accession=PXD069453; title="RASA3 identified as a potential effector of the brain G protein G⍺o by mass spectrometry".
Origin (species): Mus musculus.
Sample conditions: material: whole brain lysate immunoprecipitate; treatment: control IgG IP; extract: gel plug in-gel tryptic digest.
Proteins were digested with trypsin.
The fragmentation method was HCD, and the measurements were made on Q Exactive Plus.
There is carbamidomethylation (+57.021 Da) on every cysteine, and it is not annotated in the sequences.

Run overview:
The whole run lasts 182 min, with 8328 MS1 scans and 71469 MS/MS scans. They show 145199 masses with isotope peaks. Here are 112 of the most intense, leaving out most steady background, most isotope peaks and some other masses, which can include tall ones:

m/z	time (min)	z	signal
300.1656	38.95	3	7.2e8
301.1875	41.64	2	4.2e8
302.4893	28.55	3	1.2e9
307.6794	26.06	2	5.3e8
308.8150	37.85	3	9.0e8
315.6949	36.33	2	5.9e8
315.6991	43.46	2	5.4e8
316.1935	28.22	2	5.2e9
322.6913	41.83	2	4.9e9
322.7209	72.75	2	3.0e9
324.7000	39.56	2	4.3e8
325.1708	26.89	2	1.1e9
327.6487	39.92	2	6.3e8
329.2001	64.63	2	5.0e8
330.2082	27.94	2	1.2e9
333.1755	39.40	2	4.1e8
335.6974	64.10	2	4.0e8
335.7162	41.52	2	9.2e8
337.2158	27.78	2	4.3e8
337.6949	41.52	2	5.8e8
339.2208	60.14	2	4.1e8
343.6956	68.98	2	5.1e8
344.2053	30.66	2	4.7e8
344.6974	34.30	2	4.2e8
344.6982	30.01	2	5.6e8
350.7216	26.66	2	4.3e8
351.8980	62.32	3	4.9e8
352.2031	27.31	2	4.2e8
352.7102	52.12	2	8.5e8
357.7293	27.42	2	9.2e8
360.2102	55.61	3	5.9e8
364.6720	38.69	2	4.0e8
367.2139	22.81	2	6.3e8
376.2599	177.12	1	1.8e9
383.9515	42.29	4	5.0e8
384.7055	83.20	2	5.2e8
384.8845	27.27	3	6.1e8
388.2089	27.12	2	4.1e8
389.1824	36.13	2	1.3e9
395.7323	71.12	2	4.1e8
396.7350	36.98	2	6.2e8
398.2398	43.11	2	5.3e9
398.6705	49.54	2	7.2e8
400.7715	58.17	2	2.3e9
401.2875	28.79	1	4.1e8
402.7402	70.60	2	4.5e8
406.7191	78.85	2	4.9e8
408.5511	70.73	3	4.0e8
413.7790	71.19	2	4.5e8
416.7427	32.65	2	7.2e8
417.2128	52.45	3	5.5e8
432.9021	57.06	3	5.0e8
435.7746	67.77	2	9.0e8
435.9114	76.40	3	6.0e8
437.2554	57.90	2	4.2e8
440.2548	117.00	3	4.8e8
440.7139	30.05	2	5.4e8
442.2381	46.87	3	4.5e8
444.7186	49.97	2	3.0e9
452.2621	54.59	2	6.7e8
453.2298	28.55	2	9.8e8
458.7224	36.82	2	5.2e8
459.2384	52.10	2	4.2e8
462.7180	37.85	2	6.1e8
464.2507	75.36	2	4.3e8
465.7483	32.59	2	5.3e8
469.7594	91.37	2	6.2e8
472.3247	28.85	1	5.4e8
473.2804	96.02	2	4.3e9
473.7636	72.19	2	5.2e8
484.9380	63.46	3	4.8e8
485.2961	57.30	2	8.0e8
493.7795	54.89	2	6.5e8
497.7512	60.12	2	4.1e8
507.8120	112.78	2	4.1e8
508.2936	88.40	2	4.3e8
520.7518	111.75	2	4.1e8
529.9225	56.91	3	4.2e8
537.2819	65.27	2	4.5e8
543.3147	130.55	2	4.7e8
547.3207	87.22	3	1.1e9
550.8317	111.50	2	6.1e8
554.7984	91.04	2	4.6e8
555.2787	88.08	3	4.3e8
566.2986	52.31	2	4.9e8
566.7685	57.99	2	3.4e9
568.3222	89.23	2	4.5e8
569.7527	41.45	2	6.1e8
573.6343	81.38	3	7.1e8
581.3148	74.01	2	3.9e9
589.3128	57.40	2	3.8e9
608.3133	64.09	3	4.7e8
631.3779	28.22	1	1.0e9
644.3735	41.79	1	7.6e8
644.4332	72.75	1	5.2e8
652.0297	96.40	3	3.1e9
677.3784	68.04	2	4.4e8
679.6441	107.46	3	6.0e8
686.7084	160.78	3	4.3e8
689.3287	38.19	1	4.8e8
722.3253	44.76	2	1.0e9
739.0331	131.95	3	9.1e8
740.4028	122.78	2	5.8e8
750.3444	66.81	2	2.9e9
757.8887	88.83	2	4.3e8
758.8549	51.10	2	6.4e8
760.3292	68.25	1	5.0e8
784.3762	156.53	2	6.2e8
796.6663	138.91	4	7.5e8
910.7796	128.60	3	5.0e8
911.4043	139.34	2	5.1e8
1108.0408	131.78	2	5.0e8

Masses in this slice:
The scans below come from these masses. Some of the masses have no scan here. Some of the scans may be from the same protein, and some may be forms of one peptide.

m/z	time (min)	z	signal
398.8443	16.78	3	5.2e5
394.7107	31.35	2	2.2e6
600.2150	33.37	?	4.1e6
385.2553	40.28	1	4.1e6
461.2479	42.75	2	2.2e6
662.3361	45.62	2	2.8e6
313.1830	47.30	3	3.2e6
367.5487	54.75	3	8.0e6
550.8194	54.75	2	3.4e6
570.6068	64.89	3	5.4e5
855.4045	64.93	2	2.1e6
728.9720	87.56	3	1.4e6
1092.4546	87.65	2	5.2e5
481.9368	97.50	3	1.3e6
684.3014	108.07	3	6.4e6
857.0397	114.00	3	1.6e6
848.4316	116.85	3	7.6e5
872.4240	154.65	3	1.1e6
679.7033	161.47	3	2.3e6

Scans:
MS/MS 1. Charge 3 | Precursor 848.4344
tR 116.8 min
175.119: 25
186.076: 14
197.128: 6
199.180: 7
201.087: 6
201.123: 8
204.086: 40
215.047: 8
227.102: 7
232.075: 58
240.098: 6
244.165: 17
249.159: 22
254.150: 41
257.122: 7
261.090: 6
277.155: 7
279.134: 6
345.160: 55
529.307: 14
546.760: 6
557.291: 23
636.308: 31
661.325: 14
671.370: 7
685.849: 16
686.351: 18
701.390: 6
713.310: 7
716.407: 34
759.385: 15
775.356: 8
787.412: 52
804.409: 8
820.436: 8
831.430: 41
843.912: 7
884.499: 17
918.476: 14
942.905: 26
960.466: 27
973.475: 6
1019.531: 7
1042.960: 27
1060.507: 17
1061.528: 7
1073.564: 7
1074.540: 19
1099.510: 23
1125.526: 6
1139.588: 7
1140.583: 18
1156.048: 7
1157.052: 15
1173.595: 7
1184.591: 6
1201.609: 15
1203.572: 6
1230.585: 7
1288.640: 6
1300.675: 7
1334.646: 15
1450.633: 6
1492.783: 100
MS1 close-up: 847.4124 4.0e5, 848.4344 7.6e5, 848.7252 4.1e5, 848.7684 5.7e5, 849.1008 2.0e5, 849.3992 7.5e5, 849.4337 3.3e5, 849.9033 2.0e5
Shortlist:
- LVRPLSMSHSFDLSDVTTPESPK (90%)
Annotated peaks: y12-NH3(2+) 636.308 | y5 557.291 | b12(2+) isotope 686.351 | y2 244.165 | y10 1060.507 | b8 884.499 | b12(2+) 685.849 | y21-H2O(2+) 1157.052 | y7 759.385 | y11 1173.595 | y12 1288.640 | y9 973.475

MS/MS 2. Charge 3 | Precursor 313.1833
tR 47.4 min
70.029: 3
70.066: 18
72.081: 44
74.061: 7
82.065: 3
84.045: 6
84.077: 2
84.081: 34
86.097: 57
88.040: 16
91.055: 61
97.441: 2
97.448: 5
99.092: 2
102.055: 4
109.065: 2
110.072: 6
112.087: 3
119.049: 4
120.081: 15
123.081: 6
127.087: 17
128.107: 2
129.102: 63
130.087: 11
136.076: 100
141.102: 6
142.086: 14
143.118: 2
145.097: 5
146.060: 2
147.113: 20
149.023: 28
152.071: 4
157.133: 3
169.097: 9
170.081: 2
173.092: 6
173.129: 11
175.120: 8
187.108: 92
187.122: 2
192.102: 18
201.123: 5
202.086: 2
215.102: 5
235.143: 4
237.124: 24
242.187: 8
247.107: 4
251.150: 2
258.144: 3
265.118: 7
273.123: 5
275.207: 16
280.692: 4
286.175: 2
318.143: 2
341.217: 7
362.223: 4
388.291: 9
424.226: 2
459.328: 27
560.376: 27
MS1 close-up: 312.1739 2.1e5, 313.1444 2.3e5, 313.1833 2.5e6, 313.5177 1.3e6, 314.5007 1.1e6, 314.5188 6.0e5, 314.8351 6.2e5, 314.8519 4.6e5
Shortlist:
- DVYTALKK (99%)
Annotated peaks: Imm-Y 136.076 | a2 187.108 | y1-H2O 129.102 | Imm-L/I 86.097 | Imm-V 72.081 | Imm-K-NH3 84.081 | y5 560.376 | y4 459.328 | int(YT-CO) 237.124 | y1 147.113 | y2 275.207 | a1 88.040 | y1-NH3 130.087 | y3 388.291 | int(LK) 242.187 | int(YT) 265.118 | y1(2+) 74.061 | int(TA) 173.092 | b2 215.102 | int(TA-CO) 145.097 | y5(2+) 280.692 | y6(2+) 362.223 | int(YT-H2O) 247.107 | int(TAL) 286.175

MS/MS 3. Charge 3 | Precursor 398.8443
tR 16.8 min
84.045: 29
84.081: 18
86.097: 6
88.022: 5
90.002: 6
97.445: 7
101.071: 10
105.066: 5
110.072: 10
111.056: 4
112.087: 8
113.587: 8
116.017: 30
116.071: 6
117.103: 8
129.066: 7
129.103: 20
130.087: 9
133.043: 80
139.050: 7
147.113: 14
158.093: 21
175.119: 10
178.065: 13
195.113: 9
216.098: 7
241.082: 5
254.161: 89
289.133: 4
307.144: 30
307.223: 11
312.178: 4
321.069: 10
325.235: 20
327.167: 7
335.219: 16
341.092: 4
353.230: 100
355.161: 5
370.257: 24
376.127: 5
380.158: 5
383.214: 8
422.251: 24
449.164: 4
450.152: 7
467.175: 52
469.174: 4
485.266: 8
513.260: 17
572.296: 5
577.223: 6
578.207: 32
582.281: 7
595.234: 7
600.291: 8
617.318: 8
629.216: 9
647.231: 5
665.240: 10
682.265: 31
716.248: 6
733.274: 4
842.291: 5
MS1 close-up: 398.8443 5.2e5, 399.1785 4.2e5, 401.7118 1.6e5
Shortlist:
- RPVCSQCCK (99%)
Annotated peaks: b3 353.230 | b2 254.161 | Imm-C(cam) 133.043 | y3 467.175 | y4-NH3 578.207 | y5 682.265 | y2 307.144 | Imm-Q-NH3 84.045 | a3 325.235 | y1-H2O 129.103 | Imm-K-NH3 84.081 | b4 513.260 | b3-H2O 335.219 | y1 147.113 | Imm-Q 101.071 | y5-NH3 665.240 | int(CC) 321.069 | y1-NH3 130.087 | a4 485.266 | Imm-R-NH3 112.087 | b5 600.291 | y3-NH3 450.152 | int(SQ) 216.098 | b5-H2O 582.281 | y4 595.234 | y4-H2O 577.223 | int(CSQ) 376.127 | a5 572.296 | y6 842.291 | y2-H2O 289.133 | y3-H2O 449.164

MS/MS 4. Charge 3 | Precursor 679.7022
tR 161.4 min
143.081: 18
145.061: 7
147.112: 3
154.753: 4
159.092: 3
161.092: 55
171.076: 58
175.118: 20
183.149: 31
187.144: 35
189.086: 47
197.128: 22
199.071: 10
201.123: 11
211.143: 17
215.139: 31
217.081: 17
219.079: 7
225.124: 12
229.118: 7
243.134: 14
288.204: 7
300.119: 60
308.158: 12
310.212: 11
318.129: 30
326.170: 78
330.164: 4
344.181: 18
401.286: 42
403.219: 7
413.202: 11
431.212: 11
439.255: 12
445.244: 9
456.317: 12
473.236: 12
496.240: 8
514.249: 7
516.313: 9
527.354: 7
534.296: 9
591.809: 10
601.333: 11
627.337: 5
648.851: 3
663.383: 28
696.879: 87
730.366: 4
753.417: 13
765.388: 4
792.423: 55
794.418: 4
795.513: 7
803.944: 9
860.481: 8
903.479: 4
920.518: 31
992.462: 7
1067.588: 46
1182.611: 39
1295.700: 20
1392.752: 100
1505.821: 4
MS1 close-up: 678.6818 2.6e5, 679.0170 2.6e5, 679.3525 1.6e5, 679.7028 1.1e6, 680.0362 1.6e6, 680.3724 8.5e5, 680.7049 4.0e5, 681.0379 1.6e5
Shortlist:
- TSELTLPLDFKEFDLLR (99%)
Annotated peaks: y11 1392.752 | y11(2+) 696.879 | int(PLD) 326.170 | b3-H2O 300.119 | b2-H2O 171.076 | a2 161.092 | y6 792.423 | b2 189.086 | y8 1067.588 | y3 401.286 | y9 1182.611 | int(LT-CO) 187.144 | y7 920.518 | int(LT) 215.139 | int(LP-CO) 183.149 | b3 318.129 | y5 663.383 | int(LT-H2O) 197.128 | y10 1295.700 | y1 175.118 | int(ELT) 344.181 | int(SE) 217.081 | int(LP) 211.143 | int(EL) 243.134 | y12(2+) 753.417 | int(LPLD) 439.255 | int(PLDF) 473.236 | int(EL-H2O) 225.124 | b4-H2O 413.202 | int(LD-CO) 201.123 | int(PLDFK) 601.333 | b4 431.212 | int(SE-H2O) 199.071 | y9(2+) 591.809 | y4 516.313 | y13(2+) 803.944 | y8(2+) 534.296 | y14(2+) 860.481 | b5-H2O 514.249 | int(LD) 229.118 | y2 288.204 | a4 403.219 | b6-H2O 627.337 | int(SEL) 330.164 | y12 1505.821

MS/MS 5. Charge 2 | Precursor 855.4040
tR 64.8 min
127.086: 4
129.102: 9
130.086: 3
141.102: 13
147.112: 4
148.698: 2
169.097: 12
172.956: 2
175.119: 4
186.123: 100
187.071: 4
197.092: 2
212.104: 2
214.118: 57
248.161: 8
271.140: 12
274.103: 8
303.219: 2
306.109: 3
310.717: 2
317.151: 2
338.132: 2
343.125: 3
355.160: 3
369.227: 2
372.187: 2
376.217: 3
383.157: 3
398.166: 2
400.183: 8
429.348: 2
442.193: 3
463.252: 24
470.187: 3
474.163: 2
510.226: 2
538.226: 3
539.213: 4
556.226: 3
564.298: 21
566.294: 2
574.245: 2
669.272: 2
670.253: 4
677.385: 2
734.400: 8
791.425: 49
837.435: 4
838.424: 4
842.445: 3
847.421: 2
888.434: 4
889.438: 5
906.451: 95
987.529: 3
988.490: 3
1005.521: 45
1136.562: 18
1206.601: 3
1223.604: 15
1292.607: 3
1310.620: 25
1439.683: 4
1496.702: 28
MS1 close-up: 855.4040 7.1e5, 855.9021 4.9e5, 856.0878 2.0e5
Shortlist:
- NVGESSMVN[+0.9840]GGLTSQTK (99%)
Annotated peaks: a2 186.123 | y9 906.451 | b2 214.118 | y8 791.425 | y10 1005.521 | y15 1496.702 | y13 1310.620 | y4 463.252 | y5 564.298 | y11 1136.562 | y12 1223.604 | b3 271.140 | y1-H2O 129.102 | y2 248.161 | y7 734.400 | b4 400.183 | int(GES) 274.103 | y9-NH3 889.438 | y9-H2O 888.434 | int(GE) 187.071 | y14 1439.683 | y1 147.112 | y3 376.217 | b5-NH3 470.187 | y1-NH3 130.086 | y13-H2O 1292.607 | y10-NH3 988.490 | b4-NH3 383.157 | b6-H2O 556.226 | y10-H2O 987.529 | y6 677.385 | a4 372.187 | b2-NH3 197.092 | b6 574.245

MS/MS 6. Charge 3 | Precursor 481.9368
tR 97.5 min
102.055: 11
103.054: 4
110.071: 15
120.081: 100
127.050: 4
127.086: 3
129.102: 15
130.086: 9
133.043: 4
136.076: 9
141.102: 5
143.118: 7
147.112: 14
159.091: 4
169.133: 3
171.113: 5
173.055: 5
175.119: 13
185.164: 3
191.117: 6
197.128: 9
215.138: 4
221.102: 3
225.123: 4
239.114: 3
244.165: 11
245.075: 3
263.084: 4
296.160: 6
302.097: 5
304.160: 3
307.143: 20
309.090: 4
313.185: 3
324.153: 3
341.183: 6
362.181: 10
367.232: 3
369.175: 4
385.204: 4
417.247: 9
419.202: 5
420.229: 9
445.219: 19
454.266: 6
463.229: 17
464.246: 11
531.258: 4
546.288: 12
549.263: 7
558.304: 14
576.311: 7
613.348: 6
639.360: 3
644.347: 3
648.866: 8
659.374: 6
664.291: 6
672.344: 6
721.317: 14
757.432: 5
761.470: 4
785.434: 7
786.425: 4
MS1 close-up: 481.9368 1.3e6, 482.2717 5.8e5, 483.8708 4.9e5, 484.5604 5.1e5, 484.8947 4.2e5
Shortlist:
- FAERPALLELER (99%)
Annotated peaks: Imm-F 120.081 | y1 175.119 | y4 546.288 | Imm-E 102.055 | y3 417.247 | y11(2+) 648.866 | b7 785.434 | y5 659.374 | a2 191.117 | y10(2+) 613.348 | b6 672.344 | a7 757.432 | a6 644.347 | y2 304.160

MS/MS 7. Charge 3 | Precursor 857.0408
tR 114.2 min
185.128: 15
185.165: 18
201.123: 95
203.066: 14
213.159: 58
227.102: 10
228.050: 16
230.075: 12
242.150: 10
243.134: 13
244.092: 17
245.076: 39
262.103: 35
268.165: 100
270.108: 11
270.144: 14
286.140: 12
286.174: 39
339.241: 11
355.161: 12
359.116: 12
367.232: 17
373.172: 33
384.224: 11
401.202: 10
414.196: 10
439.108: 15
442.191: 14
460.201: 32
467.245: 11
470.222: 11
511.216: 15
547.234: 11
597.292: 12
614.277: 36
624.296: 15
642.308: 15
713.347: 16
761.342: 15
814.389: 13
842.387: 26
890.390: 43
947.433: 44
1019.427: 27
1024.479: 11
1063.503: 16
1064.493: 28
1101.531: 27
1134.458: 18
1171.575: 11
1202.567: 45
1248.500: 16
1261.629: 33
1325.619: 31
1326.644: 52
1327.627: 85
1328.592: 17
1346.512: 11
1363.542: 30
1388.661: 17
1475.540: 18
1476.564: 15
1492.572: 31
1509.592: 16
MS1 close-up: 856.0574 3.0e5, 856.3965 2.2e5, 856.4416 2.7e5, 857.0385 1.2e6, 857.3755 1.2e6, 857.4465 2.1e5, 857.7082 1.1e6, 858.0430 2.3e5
Shortlist:
- SLGDSSLATDLPSAKDDFEEDNNE (90%)
Annotated peaks: int(LAT-H2O) 268.165 | b2 201.123 | b10 947.433 | int(LAT) 286.174 | y2-NH3 245.076 | int(PSAKDD) 614.277 | y2 262.103 | b4 373.172 | b5 460.201 | y13-NH3 1492.572 | y2-H2O 244.092 | b8-H2O 713.347 | y13 1509.592 | b7-H2O 642.308 | b5-H2O 442.191 | b9-H2O 814.389 | int(LGD) 286.140 | b4-H2O 355.161 | y3-NH3 359.116 | int(PSAK) 384.224 | b6 547.234 | int(LATD) 401.202

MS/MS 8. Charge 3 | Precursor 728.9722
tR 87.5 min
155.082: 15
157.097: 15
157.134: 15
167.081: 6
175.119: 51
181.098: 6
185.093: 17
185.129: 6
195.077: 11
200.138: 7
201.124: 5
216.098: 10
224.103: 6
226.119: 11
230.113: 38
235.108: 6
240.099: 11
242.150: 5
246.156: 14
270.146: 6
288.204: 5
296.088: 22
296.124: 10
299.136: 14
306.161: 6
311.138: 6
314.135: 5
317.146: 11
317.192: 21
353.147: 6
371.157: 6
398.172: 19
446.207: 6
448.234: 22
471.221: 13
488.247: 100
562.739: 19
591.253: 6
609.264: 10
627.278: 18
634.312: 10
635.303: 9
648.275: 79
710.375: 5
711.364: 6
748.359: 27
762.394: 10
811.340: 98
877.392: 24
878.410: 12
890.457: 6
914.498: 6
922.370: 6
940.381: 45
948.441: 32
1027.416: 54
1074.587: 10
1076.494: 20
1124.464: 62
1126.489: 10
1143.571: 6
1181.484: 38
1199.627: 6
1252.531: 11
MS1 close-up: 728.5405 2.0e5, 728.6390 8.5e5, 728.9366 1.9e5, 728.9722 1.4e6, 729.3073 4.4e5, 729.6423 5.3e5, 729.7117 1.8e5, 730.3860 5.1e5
Shortlist:
- TQSFYMSSAGPSEYCPSER selected as M+1 (99%)
Annotated peaks: y4 488.247 | y6 811.340 | y5 648.275 | y9 1124.464 | y8 1027.416 | y1 175.119 | y7 940.381 | y10 1181.484 | b2 230.113 | int(SFY) 398.172 | y9(2+) 562.739 | b5 627.278 | int(PS) 185.093 | int(GP) 155.082 | int(PS-CO) 157.097 | b3-H2O 299.136 | y4-NH3 471.221 | b3 317.146 | y11 1252.531 | int(AGP) 226.119 | int(PSE-H2O) 296.124 | int(QS) 216.098 | b5-H2O 609.264 | int(FY) 311.138 | int(GPSE) 371.157 | int(SF) 235.108 | y7-H2O 922.370 | y10(2+) 591.253 | int(PS-H2O) 167.081 | b4-H2O 446.207 | int(PSE) 314.135

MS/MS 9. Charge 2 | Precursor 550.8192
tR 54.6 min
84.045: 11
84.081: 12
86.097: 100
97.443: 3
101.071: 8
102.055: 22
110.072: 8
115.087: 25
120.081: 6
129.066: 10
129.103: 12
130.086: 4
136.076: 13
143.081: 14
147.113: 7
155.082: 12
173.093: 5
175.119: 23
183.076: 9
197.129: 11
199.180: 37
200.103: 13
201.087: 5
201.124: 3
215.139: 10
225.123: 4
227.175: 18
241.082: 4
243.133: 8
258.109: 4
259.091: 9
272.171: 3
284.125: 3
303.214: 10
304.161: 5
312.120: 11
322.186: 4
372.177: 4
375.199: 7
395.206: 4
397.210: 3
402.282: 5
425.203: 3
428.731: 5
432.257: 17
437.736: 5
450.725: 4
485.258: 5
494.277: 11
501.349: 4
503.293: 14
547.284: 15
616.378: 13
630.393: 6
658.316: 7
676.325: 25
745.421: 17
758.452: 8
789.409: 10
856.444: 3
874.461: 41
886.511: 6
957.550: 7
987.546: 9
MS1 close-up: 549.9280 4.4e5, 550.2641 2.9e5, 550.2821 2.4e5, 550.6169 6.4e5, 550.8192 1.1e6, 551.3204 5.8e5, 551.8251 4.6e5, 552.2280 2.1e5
Shortlist:
- ILEEIKAER (99%)
Annotated peaks: Imm-L/I 86.097 | y7 874.461 | a2 199.180 | y1 175.119 | Imm-E 102.055 | b2 227.175 | y6 745.421 | y4 503.293 | y5 616.378 | Imm-K-NH3 84.081 | Imm-E-H2O 84.045 | y8(2+) 494.277 | int(LE-CO) 215.139 | int(AE-H2O) 183.076 | y8 987.546 | int(EE) 259.091 | int(LE) 243.133 | y3 375.199 | y7(2+) 437.736 | y7-H2O(2+) 428.731 | int(AE) 201.087 | y2 304.161 | b4 485.258 | int(AE-CO) 173.093 | int(LEE) 372.177 | int(EE-H2O) 241.082 | int(LE-H2O) 225.123 | y7-H2O 856.444

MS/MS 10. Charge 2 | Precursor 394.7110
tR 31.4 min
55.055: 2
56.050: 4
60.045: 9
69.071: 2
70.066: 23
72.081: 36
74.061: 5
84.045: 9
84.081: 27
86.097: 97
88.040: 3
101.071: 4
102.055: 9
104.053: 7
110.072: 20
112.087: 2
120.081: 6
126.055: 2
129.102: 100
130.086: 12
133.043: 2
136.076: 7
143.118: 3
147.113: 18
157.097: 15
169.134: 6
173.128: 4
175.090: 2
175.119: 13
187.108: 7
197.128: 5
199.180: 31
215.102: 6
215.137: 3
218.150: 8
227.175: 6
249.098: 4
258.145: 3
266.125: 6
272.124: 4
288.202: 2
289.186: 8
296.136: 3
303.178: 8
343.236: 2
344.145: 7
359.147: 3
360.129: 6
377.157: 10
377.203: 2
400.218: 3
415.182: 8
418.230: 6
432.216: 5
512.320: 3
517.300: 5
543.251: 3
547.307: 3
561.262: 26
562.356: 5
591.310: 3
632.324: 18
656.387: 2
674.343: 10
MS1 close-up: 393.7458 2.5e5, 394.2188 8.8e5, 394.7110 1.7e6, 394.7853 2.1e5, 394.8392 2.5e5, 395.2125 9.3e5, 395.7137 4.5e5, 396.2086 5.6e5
Shortlist:
- GVDVEAAK (99%)
Annotated peaks: a2 129.102 | Imm-V 72.081 | Imm-K-NH3 84.081 | y6 632.324 | y1 147.113 | b2 157.097 | y1-NH3 130.086 | Imm-E-H2O 84.045 | Imm-E 102.055 | int(DVEA) 415.182 | y3 289.186 | y2 218.150 | int(DVE) 344.145 | y4 418.230 | y5 517.300 | b3 272.124 | y4-H2O 400.218 | Imm-D 88.040

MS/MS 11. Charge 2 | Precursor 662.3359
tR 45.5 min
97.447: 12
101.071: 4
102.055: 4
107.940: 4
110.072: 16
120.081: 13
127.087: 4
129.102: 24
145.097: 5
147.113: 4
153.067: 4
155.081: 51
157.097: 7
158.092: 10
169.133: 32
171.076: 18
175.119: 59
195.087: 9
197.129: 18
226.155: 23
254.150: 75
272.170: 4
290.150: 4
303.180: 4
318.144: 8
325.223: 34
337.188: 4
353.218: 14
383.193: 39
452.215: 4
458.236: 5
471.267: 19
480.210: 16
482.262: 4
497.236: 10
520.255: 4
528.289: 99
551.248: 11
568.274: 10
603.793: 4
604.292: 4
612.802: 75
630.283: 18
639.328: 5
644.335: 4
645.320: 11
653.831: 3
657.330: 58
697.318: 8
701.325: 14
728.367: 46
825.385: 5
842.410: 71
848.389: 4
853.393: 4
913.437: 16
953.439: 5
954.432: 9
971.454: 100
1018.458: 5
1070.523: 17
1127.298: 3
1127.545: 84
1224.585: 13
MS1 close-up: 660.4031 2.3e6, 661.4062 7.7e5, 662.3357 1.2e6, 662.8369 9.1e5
Shortlist:
- VPGVENAEGPAQR (99%)
Annotated peaks: y9 971.454 | y5 528.289 | y11 1127.545 | y12(2+) 612.802 | b3 254.150 | y8 842.410 | y1 175.119 | y6 657.330 | int(PG) 155.081 | y7 728.367 | int(PGVE) 383.193 | a4 325.223 | a2 169.133 | int(GV-CO) 129.102 | a3 226.155 | y4 471.267 | b2 197.129 | y10 1070.523 | b4 353.218 | y12 1224.585 | int(PGVENA) 568.274 | y1-NH3 158.092 | int(PGVEN) 497.236 | y9-NH3 954.432 | int(GV) 157.097 | y8-NH3 825.385 | y9-H2O 953.439 | b5 482.262 | Imm-E 102.055 | int(PG-CO) 127.087 | y12-NH3(2+) 604.292 | y2 303.180 | y12-H2O(2+) 603.793 | Imm-Q 101.071

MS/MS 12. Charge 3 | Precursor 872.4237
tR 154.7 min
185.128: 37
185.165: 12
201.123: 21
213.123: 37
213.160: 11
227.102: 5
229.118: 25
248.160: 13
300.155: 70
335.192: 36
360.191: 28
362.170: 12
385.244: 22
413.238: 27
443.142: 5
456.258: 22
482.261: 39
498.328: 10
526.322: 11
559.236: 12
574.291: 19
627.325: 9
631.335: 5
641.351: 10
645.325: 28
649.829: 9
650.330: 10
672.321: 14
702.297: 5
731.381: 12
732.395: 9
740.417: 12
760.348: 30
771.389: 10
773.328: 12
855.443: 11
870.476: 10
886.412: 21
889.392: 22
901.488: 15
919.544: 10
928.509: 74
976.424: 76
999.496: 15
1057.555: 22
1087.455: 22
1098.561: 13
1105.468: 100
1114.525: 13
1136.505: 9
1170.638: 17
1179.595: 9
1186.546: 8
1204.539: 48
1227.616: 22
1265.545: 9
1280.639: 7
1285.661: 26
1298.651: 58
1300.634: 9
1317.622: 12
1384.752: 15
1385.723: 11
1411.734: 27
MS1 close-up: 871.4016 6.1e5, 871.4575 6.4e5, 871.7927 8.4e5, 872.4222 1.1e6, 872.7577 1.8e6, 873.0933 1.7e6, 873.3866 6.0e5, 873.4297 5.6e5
Shortlist:
- LADLLDVDKDEALVESEDYFSTK (99%)
Annotated peaks: y9 1105.468 | y8 976.424 | b3 300.155 | b12 1298.651 | y10 1204.539 | y4 482.261 | b2 185.128 | y3 335.192 | y6 760.348 | y5 645.325 | b4 413.238 | b13 1411.734 | int(DL) 229.118 | y9-H2O 1087.455 | y7 889.392 | b11 1227.616 | a4 385.244 | int(DL-CO) 201.123 | b10 1098.561 | y2 248.160 | b7 740.417 | int(LV-CO) 185.165 | y11 1317.622 | b5 526.322 | int(LV) 213.160 | b8 855.443 | b6 641.351 | b12(2+) isotope 650.330 | a5 498.328 | b12(2+) 649.829 | b12-H2O 1280.639

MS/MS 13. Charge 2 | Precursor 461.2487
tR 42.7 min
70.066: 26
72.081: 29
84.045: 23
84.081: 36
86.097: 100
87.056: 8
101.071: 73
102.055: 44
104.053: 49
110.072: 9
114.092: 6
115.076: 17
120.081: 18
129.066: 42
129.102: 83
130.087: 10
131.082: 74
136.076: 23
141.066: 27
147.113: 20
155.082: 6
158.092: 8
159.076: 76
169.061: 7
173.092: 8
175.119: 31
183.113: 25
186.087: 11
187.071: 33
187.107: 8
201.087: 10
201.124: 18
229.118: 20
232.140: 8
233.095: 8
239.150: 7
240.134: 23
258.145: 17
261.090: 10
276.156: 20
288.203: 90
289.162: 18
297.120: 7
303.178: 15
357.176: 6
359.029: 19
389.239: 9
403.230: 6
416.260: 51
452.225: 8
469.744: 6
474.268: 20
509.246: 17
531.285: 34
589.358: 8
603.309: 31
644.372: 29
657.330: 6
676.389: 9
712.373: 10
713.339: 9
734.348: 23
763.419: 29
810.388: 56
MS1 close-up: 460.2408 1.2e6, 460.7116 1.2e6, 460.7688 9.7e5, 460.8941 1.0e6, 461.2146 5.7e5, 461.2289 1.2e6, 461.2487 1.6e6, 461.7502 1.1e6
Shortlist:
- SASSSLLEK (99%)
Annotated peaks: Imm-L/I 86.097 | y1-H2O 129.102 | b2 159.076 | a2 131.082 | Imm-E 102.055 | Imm-K-NH3 84.081 | y7 763.419 | b2-H2O 141.066 | Imm-E-H2O 84.045 | y1 147.113 | y2 276.156 | y2-H2O 258.145 | y1-NH3 130.087 | y3 389.239 | y6 676.389 | y5 589.358
Probably mixed in: GEMEADIR/2 at m/z 460.71, with y1 175.119 | b2 187.071 | y2 288.203 | y3 403.230 | y4 474.268 | y5 603.309 | y6 734.348

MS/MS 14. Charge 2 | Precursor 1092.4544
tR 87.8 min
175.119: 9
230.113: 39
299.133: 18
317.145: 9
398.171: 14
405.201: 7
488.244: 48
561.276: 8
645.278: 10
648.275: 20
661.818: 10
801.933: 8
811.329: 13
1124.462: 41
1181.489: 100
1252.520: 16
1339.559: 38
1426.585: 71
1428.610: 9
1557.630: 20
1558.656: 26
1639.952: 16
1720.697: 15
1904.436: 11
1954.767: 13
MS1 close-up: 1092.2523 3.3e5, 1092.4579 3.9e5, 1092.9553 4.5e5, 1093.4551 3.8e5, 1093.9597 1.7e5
Shortlist:
- TQSFYMSSAGPSEYCPSER (99%)
Annotated peaks: y10 1181.489 | y13 1426.585 | y4 488.244 | y9 1124.462 | b2 230.113 | y12 1339.559 | y5 648.275 | y14 1557.630 | b3-H2O 299.133 | y11 1252.520 | y15 1720.697 | int(SFY) 398.171 | y17 1954.767 | y6 811.329 | b3 317.145 | y1 175.119

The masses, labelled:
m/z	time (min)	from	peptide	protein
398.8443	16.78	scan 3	RPVCSQCCK	Spire1
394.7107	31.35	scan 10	GVDVEAAK	Ppp1r12c
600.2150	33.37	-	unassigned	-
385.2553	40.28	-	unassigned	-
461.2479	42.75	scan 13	SASSSLLEK	Ppp1r12c
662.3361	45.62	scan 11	VPGVENAEGPAQR	Ppp1r12c
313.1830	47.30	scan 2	DVYTALKK	Spire1 (or a close relative)
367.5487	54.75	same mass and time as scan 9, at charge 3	ILEEIKAER	Spire1
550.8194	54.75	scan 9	ILEEIKAER	Spire1
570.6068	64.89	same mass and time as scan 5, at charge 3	NVGESSMVN[+0.9840]GGLTSQTK	Spire1
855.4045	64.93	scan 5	NVGESSMVN[+0.9840]GGLTSQTK	Spire1
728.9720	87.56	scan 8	TQSFYMSSAGPSEYCPSER selected as M+1	Spire1
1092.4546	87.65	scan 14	TQSFYMSSAGPSEYCPSER	Spire1
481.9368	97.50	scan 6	FAERPALLELER	Ppp1r12c
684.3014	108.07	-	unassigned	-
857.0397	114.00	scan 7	SLGDSSLATDLPSAKDDFEEDNNE	Ank2
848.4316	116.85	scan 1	LVRPLSMSHSFDLSDVTTPESPK	Spire1
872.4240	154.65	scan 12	LADLLDVDKDEALVESEDYFSTK	Trappc10
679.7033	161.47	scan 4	TSELTLPLDFKEFDLLR	Kctd6

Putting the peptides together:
- Scans 1, 2, 3, 5, 8, 9 and 14: 6 peptides of Protein spire homolog 1 (Spire1, Q52KF3). These scans cover residues 215-223, 238-277, 425-432, 458-466 and 575-593 of its 598 residues. 1 of the peptides could also come from a close relative.
- Scans 6, 10, 11 and 13: 4 peptides of Protein phosphatase 1 regulatory subunit 12C (Ppp1r12c, Q3UMT1). These scans cover residues 195-202, 452-460, 597-609 and 725-736 of its 782 residues.